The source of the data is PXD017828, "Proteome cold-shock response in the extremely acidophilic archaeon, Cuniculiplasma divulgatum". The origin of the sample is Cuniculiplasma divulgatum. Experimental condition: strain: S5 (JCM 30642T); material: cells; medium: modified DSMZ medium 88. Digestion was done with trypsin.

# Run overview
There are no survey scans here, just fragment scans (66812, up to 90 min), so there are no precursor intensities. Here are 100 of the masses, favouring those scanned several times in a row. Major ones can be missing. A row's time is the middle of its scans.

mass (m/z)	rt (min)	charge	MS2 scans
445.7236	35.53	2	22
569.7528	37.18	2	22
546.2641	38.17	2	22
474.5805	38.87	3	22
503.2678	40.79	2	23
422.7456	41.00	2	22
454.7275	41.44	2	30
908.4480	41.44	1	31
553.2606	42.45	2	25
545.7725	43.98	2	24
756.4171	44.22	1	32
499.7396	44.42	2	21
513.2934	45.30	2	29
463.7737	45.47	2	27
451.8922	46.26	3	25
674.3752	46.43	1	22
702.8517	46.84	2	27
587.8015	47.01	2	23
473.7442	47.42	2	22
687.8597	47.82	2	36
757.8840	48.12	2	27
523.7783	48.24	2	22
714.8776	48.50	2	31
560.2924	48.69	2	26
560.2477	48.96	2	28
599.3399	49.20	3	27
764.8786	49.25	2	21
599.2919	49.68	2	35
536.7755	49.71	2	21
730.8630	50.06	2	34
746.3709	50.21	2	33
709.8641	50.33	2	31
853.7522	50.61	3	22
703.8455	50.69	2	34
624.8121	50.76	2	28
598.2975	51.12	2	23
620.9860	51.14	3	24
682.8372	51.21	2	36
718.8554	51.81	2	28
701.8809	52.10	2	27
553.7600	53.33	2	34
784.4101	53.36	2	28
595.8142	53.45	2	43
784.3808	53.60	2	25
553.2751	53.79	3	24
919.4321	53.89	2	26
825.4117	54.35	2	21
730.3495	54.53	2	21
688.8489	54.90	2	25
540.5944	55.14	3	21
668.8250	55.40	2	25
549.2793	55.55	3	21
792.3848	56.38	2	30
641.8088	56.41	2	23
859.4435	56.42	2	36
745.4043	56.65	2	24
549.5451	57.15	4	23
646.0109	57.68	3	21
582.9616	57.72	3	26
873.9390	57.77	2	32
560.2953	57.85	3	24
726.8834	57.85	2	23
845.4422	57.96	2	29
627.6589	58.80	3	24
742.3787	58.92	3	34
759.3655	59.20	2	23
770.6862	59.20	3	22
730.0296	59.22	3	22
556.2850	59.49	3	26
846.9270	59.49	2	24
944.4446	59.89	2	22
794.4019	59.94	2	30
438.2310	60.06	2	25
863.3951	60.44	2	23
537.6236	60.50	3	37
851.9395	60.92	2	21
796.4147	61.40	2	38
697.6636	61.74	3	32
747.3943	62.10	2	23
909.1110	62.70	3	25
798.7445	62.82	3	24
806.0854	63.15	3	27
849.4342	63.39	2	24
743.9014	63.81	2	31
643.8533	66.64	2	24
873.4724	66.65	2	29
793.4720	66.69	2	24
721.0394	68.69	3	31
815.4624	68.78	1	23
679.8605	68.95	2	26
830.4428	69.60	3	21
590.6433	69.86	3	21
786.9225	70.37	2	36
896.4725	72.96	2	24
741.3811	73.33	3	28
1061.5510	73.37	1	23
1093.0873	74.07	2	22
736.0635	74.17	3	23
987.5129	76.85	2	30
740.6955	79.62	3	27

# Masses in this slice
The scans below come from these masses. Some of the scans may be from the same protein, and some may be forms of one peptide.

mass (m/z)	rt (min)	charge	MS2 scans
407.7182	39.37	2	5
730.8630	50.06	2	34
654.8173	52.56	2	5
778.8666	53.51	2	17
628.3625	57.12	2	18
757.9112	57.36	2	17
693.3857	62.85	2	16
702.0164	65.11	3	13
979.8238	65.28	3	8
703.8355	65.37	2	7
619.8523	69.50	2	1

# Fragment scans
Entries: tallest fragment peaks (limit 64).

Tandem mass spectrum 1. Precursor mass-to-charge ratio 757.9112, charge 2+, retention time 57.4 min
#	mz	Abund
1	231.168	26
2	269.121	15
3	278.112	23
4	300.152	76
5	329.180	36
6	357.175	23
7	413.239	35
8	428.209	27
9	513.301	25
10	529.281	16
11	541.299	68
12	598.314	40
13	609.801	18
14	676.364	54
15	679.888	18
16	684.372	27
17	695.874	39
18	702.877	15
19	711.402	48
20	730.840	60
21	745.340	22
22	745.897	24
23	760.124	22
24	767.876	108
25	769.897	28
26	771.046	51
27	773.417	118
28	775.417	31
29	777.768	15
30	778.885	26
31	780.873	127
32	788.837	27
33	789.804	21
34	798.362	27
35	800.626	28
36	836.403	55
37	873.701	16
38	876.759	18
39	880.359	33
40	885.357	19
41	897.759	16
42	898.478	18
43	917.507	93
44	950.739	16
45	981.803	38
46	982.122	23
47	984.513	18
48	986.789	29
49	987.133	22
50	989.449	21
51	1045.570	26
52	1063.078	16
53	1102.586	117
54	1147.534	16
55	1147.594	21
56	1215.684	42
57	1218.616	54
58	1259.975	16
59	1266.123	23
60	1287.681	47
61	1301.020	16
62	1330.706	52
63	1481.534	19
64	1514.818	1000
Suggested sequence: DAILGQIGAGTTEIR
Certainty: highly likely
From: Isovaleryl-CoA dehydrogenase (CPM_0632, A0A1N5TQW5)
Ions assigned: [(676.36, "y6+"), (917.51, "y9+"), (1045.57, "y10+"), (1102.59, "y11+"), (1215.68, "y12+"), (300.15, "b3+"), (413.24, "b4+"), (598.31, "b6+"), (711.40, "b7+"), (1514.82, "precursor+")]

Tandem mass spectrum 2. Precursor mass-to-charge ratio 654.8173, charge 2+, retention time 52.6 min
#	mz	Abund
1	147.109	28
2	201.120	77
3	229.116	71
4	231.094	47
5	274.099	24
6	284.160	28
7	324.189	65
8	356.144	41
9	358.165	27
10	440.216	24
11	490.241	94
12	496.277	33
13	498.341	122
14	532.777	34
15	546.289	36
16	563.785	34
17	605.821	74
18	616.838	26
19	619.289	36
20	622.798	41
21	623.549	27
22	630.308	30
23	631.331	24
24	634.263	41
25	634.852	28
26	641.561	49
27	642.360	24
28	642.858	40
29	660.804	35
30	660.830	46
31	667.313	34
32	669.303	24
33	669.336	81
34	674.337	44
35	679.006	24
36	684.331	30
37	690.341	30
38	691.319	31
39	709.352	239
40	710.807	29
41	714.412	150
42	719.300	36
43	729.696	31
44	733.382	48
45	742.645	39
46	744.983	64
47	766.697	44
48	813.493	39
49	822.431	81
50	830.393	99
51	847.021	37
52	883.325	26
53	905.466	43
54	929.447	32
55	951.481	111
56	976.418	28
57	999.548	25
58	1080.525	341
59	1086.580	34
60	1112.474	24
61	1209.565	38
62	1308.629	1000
Suggested sequence: VEEEIYEELR
Certainty: almost certain
From: Isovaleryl-CoA dehydrogenase (CPM_0632, A0A1N5TQW5)
Ions assigned: [(546.29, "y4+"), (709.35, "y5+"), (822.43, "y6+"), (951.48, "y7+"), (1080.53, "y8+"), (1209.57, "y9+"), (229.12, "b2+"), (358.17, "b3+"), (1308.63, "precursor+")]

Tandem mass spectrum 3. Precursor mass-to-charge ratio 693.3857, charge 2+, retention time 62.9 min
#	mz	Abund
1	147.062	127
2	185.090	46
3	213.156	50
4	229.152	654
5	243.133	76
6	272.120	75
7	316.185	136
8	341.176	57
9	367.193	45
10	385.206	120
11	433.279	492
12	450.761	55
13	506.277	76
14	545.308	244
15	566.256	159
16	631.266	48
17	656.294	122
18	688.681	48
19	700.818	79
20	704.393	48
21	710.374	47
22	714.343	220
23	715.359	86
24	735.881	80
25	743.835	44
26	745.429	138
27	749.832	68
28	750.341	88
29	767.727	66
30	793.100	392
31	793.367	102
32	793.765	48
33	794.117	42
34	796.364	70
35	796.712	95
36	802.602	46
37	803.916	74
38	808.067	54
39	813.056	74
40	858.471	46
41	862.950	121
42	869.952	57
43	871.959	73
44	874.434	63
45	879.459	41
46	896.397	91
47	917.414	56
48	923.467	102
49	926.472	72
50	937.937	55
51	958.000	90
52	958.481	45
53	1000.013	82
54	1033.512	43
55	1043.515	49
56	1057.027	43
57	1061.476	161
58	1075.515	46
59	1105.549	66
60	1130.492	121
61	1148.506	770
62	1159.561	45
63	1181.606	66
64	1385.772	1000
Suggested sequence: EIIDAVSIPVMAK
Certainty: highly likely
From: Pyridoxal 5'-phosphate synthase subunit PdxS (pdxS, A0A1N5VP23)
Ions assigned: [(545.31, "y5+"), (745.43, "y7+"), (243.13, "b2+"), (710.37, "b7-H2O+"), (1385.77, "precursor+")]

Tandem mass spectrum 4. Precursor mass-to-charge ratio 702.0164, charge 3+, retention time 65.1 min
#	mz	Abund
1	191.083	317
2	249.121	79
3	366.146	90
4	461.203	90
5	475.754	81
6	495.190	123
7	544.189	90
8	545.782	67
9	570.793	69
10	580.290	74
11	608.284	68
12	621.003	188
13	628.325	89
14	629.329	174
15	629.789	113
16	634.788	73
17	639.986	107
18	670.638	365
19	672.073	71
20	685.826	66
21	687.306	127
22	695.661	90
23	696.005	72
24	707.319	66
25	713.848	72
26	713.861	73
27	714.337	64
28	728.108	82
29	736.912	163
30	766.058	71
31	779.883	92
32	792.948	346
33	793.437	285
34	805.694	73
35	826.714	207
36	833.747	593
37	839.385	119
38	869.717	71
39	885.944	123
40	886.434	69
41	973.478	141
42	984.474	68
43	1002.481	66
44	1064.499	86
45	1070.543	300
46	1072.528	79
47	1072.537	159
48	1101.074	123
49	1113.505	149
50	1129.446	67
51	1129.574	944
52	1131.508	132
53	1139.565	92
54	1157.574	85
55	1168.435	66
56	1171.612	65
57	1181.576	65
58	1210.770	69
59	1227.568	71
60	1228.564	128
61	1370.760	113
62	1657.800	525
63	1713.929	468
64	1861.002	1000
Suggested sequence: VSFLGGGTDISPFLEQHGSR
Certainty: highly likely
From: D-glycero-alpha-D-manno-heptose-7-phosphate kinase (CPM_0438, A0A1R4A5S9)
Ions assigned: [(1070.54, "y9+"), (1157.57, "y10+"), (1657.80, "y16+"), (885.94, "y17++"), (639.99, "y18+++"), (1139.57, "y10-H2O+")]

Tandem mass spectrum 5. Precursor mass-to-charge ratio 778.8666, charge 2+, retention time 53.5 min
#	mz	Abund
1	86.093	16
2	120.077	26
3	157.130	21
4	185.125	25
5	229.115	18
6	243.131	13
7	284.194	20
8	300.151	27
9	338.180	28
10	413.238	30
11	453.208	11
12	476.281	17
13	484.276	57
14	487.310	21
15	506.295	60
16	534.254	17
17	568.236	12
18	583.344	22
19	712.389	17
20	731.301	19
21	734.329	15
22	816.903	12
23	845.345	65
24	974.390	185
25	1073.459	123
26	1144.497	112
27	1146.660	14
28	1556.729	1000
Suggested sequence: AIVEAVENYDDYR
Certainty: almost certain
From: Pyridoxal 5'-phosphate synthase subunit PdxS (pdxS, A0A1N5VP23)
Ions assigned: [(338.18, "y2+"), (453.21, "y3+"), (568.24, "y4+"), (731.30, "y5+"), (845.35, "y6+"), (974.39, "y7+"), (1073.46, "y8+"), (1144.50, "y9+"), (185.13, "b2+"), (284.19, "b3+"), (413.24, "b4+"), (484.28, "b5+"), (583.34, "b6+"), (712.39, "b7+"), (734.33, "y12-H2O++"), (1556.73, "precursor+")]

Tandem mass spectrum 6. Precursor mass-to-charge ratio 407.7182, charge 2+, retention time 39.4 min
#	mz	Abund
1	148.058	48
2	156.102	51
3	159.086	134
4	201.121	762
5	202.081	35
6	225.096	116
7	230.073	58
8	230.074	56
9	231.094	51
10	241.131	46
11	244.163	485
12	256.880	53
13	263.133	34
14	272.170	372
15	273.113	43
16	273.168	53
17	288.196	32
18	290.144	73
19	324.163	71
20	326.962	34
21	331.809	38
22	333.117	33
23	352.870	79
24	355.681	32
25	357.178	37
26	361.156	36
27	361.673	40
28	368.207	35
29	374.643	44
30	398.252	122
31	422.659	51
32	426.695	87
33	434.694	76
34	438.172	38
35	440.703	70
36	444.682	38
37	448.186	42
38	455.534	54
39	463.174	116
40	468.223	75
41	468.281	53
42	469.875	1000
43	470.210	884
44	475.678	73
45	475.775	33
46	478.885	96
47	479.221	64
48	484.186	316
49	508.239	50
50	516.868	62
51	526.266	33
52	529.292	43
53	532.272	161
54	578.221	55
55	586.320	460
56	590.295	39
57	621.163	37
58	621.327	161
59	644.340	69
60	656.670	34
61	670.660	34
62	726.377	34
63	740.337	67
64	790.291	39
Suggested sequence: DINDIPK
Certainty: more likely than not
From: Pyridoxal 5'-phosphate synthase subunit PdxS (pdxS, A0A1N5VP23), if the peptide is right
Ions assigned: [(244.16, "y2+"), (586.32, "y5+"), (201.12, "a2+")]

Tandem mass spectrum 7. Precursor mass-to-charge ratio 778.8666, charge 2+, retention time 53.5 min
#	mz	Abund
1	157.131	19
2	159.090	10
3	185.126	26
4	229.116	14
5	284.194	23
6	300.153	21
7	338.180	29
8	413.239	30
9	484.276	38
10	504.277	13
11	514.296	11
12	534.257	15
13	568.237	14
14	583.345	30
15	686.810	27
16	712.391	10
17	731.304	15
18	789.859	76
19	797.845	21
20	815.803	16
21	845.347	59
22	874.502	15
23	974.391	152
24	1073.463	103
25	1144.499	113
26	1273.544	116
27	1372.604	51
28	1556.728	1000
The same precursor as scan 5 and at about the same time. Shared peaks include that scan's b7+, y2+, y4+, y5+, y6+, y7+, y8+ and y9+.
Suggested sequence: AIVEAVENYDDYR
Certainty: almost certain
From: Pyridoxal 5'-phosphate synthase subunit PdxS (pdxS, A0A1N5VP23)
Ions assigned: [(338.18, "y2+"), (568.24, "y4+"), (731.30, "y5+"), (845.35, "y6+"), (974.39, "y7+"), (1073.46, "y8+"), (1144.50, "y9+"), (1273.54, "y10+"), (1372.60, "y11+"), (686.81, "y11++"), (185.13, "b2+"), (284.19, "b3+"), (413.24, "b4+"), (484.28, "b5+"), (583.35, "b6+"), (712.39, "b7+"), (157.13, "a2+"), (1556.73, "precursor+")]

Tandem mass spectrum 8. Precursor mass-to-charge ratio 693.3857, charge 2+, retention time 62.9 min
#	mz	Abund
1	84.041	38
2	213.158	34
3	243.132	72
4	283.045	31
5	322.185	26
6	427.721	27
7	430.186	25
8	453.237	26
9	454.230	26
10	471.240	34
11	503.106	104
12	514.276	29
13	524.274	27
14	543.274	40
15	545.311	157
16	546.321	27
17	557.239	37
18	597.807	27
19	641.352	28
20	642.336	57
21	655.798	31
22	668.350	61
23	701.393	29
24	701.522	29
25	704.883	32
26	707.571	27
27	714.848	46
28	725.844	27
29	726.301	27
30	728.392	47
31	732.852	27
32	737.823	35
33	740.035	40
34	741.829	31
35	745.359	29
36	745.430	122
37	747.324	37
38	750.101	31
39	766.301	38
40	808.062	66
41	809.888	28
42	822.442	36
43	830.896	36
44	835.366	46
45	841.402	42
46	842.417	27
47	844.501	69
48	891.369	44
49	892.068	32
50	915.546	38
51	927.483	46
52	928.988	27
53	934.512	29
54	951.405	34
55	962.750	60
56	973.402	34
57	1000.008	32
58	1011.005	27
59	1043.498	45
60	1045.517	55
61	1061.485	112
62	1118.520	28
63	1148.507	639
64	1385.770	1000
Same precursor as scan 3 and at about the same time. The peaks in common include scan 3's b2+, y5+ and y7+.
Suggested sequence: EIIDAVSIPVMAK
Certainty: highly likely
From: Pyridoxal 5'-phosphate synthase subunit PdxS (pdxS, A0A1N5VP23)
Ions assigned: [(545.31, "y5+"), (745.43, "y7+"), (844.50, "y8+"), (915.55, "y9+"), (243.13, "b2+"), (471.24, "b4+"), (641.35, "b6+"), (728.39, "b7+"), (453.24, "b4-H2O+"), (524.27, "b5-H2O+"), (1385.77, "precursor+")]

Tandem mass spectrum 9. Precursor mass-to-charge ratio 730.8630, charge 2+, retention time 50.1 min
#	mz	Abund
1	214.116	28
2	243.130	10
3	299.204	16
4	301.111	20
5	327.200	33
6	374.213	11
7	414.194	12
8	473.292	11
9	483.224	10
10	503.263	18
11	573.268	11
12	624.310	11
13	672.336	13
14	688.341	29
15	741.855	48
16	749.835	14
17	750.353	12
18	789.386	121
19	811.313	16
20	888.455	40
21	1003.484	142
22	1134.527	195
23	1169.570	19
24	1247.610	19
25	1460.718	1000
Suggested sequence: GGVIMDVTNAEQAR
Certainty: almost certain
From: Pyridoxal 5'-phosphate synthase subunit PdxS (pdxS, A0A1N5VP23)
Ions assigned: [(374.21, "y3+"), (503.26, "y4+"), (688.34, "y6+"), (789.39, "y7+"), (888.46, "y8+"), (1003.48, "y9+"), (1134.53, "y10+"), (1247.61, "y11+"), (624.31, "y11++"), (214.12, "b3+"), (327.20, "b4+"), (573.27, "b6+"), (672.34, "b7+"), (1460.72, "precursor+")]

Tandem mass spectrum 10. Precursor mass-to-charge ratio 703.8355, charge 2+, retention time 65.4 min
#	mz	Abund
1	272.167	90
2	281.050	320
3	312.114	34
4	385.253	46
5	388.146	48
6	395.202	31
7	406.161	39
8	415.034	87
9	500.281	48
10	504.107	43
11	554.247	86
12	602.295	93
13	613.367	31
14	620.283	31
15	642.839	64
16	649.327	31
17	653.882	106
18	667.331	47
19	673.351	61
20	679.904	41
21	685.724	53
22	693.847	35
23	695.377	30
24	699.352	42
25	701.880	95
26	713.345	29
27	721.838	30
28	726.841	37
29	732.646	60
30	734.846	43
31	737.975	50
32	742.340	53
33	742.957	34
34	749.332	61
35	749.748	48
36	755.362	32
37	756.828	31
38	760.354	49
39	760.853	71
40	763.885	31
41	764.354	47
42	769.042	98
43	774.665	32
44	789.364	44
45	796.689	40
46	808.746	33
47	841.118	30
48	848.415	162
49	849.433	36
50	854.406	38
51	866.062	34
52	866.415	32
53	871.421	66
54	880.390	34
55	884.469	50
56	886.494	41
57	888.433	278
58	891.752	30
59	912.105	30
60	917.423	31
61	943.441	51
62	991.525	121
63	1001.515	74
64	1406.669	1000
Suggested sequence: EFELC[Carbamidomethyl]DIDLPR
Certainty: highly likely
From: Uncharacterized protein (CPM_0880, A0A1R4A701)
Ions assigned: [(272.17, "y2+"), (385.25, "y3+"), (500.28, "y4+"), (613.37, "y5+"), (888.43, "y7+"), (1001.52, "y8+"), (406.16, "b3+"), (388.15, "b3-H2O+"), (1406.67, "precursor+")]

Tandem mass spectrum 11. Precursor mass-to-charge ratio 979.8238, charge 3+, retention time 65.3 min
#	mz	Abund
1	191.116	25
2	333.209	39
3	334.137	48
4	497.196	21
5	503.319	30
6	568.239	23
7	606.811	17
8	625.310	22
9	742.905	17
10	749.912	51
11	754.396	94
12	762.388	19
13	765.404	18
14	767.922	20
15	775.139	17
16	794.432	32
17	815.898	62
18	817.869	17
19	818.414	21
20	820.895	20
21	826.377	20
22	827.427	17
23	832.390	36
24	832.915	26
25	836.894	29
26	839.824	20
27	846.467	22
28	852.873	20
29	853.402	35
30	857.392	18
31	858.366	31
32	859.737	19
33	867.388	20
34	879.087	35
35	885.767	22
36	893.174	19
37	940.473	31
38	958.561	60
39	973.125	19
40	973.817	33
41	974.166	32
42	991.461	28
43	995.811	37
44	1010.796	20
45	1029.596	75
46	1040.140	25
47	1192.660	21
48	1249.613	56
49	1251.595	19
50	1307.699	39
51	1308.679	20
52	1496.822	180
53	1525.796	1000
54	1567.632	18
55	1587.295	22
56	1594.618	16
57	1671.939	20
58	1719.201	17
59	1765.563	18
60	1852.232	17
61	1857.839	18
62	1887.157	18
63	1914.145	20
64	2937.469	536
Suggested sequence: VFNTTIDHGVQVIYTPDSYPLEVSSR
Certainty: about even
From: D-glycero-alpha-D-manno-heptose-7-phosphate kinase (CPM_0438, A0A1R4A5S9), if the peptide is right
Ions assigned: [(1249.61, "y11+"), (625.31, "y11++"), (606.81, "b11++"), (973.82, "precursor-H2O+++"), (974.17, "precursor-NH3+++"), (2937.47, "precursor+")]

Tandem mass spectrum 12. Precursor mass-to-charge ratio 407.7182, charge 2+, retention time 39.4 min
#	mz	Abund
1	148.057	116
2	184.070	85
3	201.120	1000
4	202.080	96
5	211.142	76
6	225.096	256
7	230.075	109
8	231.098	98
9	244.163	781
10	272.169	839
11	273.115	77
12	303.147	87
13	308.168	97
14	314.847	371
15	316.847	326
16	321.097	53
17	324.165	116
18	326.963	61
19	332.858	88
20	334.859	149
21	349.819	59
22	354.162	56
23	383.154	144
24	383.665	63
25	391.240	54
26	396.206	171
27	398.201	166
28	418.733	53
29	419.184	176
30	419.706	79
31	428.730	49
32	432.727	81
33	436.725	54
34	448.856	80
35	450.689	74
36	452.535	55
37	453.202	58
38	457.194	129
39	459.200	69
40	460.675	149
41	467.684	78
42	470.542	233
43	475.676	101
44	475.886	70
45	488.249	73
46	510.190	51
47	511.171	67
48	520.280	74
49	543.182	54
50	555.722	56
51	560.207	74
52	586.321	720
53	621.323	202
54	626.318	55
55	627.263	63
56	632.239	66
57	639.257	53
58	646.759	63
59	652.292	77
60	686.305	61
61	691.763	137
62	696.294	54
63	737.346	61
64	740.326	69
Suggested sequence: DINDIPK
Certainty: more likely than not
From: Pyridoxal 5'-phosphate synthase subunit PdxS (pdxS, A0A1N5VP23), if the peptide is right
Ions assigned: [(244.16, "y2+"), (586.32, "y5+"), (201.12, "a2+")]

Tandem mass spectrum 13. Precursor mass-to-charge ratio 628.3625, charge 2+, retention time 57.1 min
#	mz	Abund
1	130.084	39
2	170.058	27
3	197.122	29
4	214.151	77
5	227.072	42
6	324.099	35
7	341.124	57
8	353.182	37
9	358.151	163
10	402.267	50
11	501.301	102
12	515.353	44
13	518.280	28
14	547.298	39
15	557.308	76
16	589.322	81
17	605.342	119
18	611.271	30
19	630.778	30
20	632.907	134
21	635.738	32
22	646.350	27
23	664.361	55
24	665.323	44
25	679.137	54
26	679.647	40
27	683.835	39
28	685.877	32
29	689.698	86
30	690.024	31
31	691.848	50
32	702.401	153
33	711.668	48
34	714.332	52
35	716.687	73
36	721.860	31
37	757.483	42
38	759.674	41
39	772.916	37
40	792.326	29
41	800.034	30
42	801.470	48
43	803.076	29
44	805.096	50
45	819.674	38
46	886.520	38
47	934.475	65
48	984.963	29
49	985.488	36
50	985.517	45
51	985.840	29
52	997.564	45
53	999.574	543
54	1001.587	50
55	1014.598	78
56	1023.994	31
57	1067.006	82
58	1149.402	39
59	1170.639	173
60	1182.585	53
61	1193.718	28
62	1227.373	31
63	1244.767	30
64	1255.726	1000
Suggested sequence: QIQEEILGVVK
Certainty: highly likely
From: Pyridoxal 5'-phosphate synthase subunit PdxS (pdxS, A0A1N5VP23)
Ions assigned: [(402.27, "y4+"), (515.35, "y5+"), (757.48, "y7+"), (886.52, "y8+"), (1014.60, "y9+"), (130.08, "y1-NH3+"), (997.56, "y9-NH3+"), (353.18, "b3-NH3+"), (611.27, "b5-NH3+"), (1255.73, "precursor+")]

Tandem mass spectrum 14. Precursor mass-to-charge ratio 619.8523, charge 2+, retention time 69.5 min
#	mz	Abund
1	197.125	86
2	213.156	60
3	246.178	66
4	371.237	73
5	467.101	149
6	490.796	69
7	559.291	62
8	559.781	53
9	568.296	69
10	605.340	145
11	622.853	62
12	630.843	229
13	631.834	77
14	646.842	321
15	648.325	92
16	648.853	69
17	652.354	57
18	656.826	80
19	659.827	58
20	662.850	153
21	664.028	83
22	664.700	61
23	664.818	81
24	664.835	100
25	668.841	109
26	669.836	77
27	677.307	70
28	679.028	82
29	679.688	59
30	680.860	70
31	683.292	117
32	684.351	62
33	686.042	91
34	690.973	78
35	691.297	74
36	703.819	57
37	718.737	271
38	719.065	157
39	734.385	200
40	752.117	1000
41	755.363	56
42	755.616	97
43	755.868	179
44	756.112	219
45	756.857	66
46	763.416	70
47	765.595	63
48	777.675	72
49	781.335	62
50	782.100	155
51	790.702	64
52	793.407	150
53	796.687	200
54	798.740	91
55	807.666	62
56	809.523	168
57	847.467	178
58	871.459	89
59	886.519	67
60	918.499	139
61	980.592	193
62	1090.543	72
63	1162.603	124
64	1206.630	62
Suggested sequence: [Gln->pyro-Glu]-QIQEEILGVVK
Certainty: about even
From: Pyridoxal 5'-phosphate synthase subunit PdxS (pdxS, A0A1N5VP23), if the peptide is right
Ions assigned: [(246.18, "y2+"), (886.52, "y8+"), (197.13, "a2+")]

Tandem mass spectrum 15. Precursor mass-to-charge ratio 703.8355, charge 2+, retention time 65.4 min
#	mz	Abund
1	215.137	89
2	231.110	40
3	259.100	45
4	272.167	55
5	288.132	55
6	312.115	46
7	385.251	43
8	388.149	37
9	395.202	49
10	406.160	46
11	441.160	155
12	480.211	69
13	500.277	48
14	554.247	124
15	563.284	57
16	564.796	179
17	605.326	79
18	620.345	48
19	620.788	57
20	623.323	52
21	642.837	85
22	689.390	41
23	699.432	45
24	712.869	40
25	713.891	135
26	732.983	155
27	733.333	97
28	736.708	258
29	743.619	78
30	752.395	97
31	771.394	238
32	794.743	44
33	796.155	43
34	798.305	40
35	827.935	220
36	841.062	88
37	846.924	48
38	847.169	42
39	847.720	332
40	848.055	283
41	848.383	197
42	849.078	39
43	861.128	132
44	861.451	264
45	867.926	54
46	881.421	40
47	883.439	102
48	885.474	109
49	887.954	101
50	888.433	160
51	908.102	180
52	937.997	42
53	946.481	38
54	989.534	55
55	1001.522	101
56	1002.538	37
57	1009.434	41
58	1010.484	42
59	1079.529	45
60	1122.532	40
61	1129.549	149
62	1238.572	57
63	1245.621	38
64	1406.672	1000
Same precursor as scan 10 and at about the same time. Shared peaks include that scan's b3+, y2+, y3+, y4+, y7+ and y8+.
Suggested sequence: EFELC[Carbamidomethyl]DIDLPR
Certainty: highly likely
From: Uncharacterized protein (CPM_0880, A0A1R4A701)
Ions assigned: [(272.17, "y2+"), (385.25, "y3+"), (500.28, "y4+"), (888.43, "y7+"), (1001.52, "y8+"), (406.16, "b3+"), (388.15, "b3-H2O+")]

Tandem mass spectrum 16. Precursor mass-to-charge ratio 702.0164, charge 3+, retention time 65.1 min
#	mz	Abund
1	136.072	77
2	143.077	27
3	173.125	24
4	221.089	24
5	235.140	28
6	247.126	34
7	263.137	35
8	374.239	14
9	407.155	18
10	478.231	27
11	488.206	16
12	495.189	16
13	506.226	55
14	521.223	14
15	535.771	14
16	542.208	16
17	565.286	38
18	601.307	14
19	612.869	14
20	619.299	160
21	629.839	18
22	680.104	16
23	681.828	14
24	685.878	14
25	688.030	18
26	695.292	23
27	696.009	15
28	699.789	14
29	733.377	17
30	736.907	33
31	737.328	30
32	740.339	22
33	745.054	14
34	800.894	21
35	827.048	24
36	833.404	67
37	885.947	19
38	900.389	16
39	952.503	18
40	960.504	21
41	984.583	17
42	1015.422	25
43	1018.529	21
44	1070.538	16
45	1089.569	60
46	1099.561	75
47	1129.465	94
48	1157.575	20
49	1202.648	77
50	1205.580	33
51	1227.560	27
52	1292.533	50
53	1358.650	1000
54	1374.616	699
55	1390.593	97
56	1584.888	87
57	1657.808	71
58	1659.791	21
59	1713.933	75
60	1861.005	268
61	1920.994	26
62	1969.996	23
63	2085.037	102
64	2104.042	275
The same precursor as scan 4 and at about the same time. Shared peaks include that scan's y9+, y10+, y16+ and y17++.
Suggested sequence: VSFLGGGTDISPFLEQHGSR
Certainty: highly likely
From: D-glycero-alpha-D-manno-heptose-7-phosphate kinase (CPM_0438, A0A1R4A5S9)
Ions assigned: [(1070.54, "y9+"), (535.77, "y9++"), (1157.58, "y10+"), (800.89, "y15++"), (1657.81, "y16+"), (885.95, "y17++"), (696.01, "precursor-H2O+++")]

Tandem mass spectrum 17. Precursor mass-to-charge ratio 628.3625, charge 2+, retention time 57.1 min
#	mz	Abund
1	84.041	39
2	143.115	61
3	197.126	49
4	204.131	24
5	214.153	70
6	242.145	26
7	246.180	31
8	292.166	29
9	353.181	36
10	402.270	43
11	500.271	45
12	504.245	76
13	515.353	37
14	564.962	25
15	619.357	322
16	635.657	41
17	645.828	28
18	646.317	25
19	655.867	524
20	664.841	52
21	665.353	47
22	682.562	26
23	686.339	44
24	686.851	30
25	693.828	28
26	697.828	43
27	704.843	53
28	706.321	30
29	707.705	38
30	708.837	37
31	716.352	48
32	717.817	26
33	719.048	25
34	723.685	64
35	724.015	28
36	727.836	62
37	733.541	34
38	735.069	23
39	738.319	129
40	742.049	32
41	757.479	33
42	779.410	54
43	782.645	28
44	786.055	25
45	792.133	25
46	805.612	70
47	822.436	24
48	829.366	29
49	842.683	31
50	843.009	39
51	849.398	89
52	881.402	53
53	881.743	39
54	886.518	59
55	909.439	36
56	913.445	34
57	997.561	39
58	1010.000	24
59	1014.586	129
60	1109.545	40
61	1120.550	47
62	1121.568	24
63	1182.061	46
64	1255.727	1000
Same precursor as scan 13 and at about the same time. Recurring here: that scan's y4+, y5+, y7+, y8+ and y9+.
Suggested sequence: QIQEEILGVVK
Certainty: almost certain
From: Pyridoxal 5'-phosphate synthase subunit PdxS (pdxS, A0A1N5VP23)
Ions assigned: [(246.18, "y2+"), (402.27, "y4+"), (515.35, "y5+"), (757.48, "y7+"), (886.52, "y8+"), (1014.59, "y9+"), (997.56, "y9-NH3+"), (353.18, "b3-NH3+"), (214.15, "a2+"), (619.36, "precursor-H2O++"), (1255.73, "precursor+")]

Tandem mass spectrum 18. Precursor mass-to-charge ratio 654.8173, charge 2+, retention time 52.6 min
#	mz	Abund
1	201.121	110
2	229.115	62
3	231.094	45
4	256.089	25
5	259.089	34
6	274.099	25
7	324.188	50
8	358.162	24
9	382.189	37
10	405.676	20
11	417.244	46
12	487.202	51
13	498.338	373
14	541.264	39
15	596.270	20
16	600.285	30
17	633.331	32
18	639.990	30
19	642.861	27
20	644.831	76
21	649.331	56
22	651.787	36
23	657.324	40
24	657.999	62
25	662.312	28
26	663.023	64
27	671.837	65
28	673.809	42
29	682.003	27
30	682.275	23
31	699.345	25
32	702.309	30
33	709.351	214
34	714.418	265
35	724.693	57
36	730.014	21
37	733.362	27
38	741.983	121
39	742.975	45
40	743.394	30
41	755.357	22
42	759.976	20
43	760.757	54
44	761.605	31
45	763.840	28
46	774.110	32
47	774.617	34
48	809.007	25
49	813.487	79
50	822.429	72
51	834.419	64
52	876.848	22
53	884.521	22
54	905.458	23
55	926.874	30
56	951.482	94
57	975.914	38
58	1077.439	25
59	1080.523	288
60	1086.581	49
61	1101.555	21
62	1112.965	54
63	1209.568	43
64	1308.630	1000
Same precursor as scan 2 and at about the same time. Shared peaks include scan 2's b2+, b3+, y5+, y6+, y7+, y8+ and y9+.
Suggested sequence: VEEEIYEELR
Certainty: almost certain
From: Isovaleryl-CoA dehydrogenase (CPM_0632, A0A1N5TQW5)
Ions assigned: [(417.24, "y3+"), (709.35, "y5+"), (822.43, "y6+"), (951.48, "y7+"), (1080.52, "y8+"), (1209.57, "y9+"), (229.12, "b2+"), (358.16, "b3+"), (487.20, "b4+"), (600.29, "b5+"), (596.27, "y9-H2O++"), (201.12, "a2+"), (1308.63, "precursor+")]

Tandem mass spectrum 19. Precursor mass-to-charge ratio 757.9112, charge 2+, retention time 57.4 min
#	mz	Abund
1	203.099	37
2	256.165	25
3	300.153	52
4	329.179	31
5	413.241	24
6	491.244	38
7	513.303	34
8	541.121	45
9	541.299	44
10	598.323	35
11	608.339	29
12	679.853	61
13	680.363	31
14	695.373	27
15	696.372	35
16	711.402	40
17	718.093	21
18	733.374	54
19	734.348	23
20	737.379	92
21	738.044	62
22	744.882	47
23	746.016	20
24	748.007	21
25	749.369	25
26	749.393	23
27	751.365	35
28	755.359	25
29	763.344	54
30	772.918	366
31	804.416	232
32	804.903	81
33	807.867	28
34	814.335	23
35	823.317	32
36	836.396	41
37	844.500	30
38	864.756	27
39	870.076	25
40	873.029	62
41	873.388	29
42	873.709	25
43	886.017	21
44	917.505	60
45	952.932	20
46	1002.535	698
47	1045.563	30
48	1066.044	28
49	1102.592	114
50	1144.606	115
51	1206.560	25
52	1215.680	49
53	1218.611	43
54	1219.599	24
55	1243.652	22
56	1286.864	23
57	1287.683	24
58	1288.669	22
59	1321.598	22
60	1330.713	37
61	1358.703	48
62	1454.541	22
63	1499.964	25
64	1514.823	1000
The same precursor as scan 1 and at about the same time. Shared peaks include that scan's b3+, b4+, b6+, b7+, y9+, y10+, y11+ and y12+.
Suggested sequence: DAILGQIGAGTTEIR
Certainty: highly likely
From: Isovaleryl-CoA dehydrogenase (CPM_0632, A0A1N5TQW5)
Ions assigned: [(804.42, "y8+"), (917.51, "y9+"), (1045.56, "y10+"), (1102.59, "y11+"), (1215.68, "y12+"), (608.34, "y12++"), (300.15, "b3+"), (413.24, "b4+"), (598.32, "b6+"), (711.40, "b7+"), (749.39, "precursor-NH3++"), (1514.82, "precursor+")]

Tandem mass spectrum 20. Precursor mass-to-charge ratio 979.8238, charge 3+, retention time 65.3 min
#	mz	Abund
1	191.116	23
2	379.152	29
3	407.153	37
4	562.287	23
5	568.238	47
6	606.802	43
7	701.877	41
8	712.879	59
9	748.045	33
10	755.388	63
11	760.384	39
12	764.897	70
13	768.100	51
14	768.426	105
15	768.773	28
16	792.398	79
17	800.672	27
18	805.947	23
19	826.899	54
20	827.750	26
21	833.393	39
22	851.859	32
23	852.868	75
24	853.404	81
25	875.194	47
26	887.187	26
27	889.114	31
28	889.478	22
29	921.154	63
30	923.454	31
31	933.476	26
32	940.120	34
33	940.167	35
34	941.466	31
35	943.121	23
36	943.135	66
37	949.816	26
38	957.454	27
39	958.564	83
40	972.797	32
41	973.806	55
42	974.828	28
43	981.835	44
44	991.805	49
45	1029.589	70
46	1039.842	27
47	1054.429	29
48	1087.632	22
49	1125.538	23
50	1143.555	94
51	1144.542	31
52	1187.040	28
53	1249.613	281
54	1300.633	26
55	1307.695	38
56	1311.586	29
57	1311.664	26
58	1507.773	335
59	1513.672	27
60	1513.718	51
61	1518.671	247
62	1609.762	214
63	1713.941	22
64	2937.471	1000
Suggested sequence: VFNTTIDHGVQVIYTPDSYPLEVSSR
Certainty: about even
From: D-glycero-alpha-D-manno-heptose-7-phosphate kinase (CPM_0438, A0A1R4A5S9), if the peptide is right
Ions assigned: [(1249.61, "y11+"), (1513.72, "y13+"), (606.80, "b11++"), (1311.66, "b12+"), (712.88, "b13++"), (1609.76, "y14-NH3+"), (2937.47, "precursor+")]

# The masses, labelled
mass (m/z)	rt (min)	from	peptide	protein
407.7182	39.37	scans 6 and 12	DINDIPK (uncertain)	pdxS, if the peptide is right
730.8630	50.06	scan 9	GGVIMDVTNAEQAR	pdxS
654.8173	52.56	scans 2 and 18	VEEEIYEELR	Isovaleryl-CoA dehydrogenase (A0A1N5TQW5)
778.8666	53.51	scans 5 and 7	AIVEAVENYDDYR	pdxS
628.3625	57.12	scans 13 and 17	QIQEEILGVVK	pdxS
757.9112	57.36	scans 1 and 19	DAILGQIGAGTTEIR	Isovaleryl-CoA dehydrogenase (A0A1N5TQW5)
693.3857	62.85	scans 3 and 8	EIIDAVSIPVMAK	pdxS
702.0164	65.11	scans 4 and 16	VSFLGGGTDISPFLEQHGSR	D-glycero-alpha-D-manno-heptose-7-phosphate kinase (A0A1R4A5S9)
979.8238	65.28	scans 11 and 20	VFNTTIDHGVQVIYTPDSYPLEVSSR (uncertain)	D-glycero-alpha-D-manno-heptose-7-phosphate kinase (A0A1R4A5S9), if the peptide is right
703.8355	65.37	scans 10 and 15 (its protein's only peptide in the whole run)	EFELC[Carbamidomethyl]DIDLPR	Uncharacterized protein (A0A1R4A701) (rests on one peptide)
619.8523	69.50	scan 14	[Gln->pyro-Glu]-QIQEEILGVVK (uncertain)	pdxS, if the peptide is right

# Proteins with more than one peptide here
- Scans 1, 2, 18 and 19: 2 peptides of Isovaleryl-CoA dehydrogenase (CPM_0632, A0A1N5TQW5). These scans cover residues 7-16 and 353-367 of its 386 residues.
- Scans 3, 5, 7, 8, 9, 13 and 17: 4 peptides of Pyridoxal 5'-phosphate synthase subunit PdxS (pdxS, A0A1N5VP23). These scans cover residues 25-38, 75-87, 230-240 and 293-305 of its 336 residues. Scans 6, 12 and 14 may belong here too.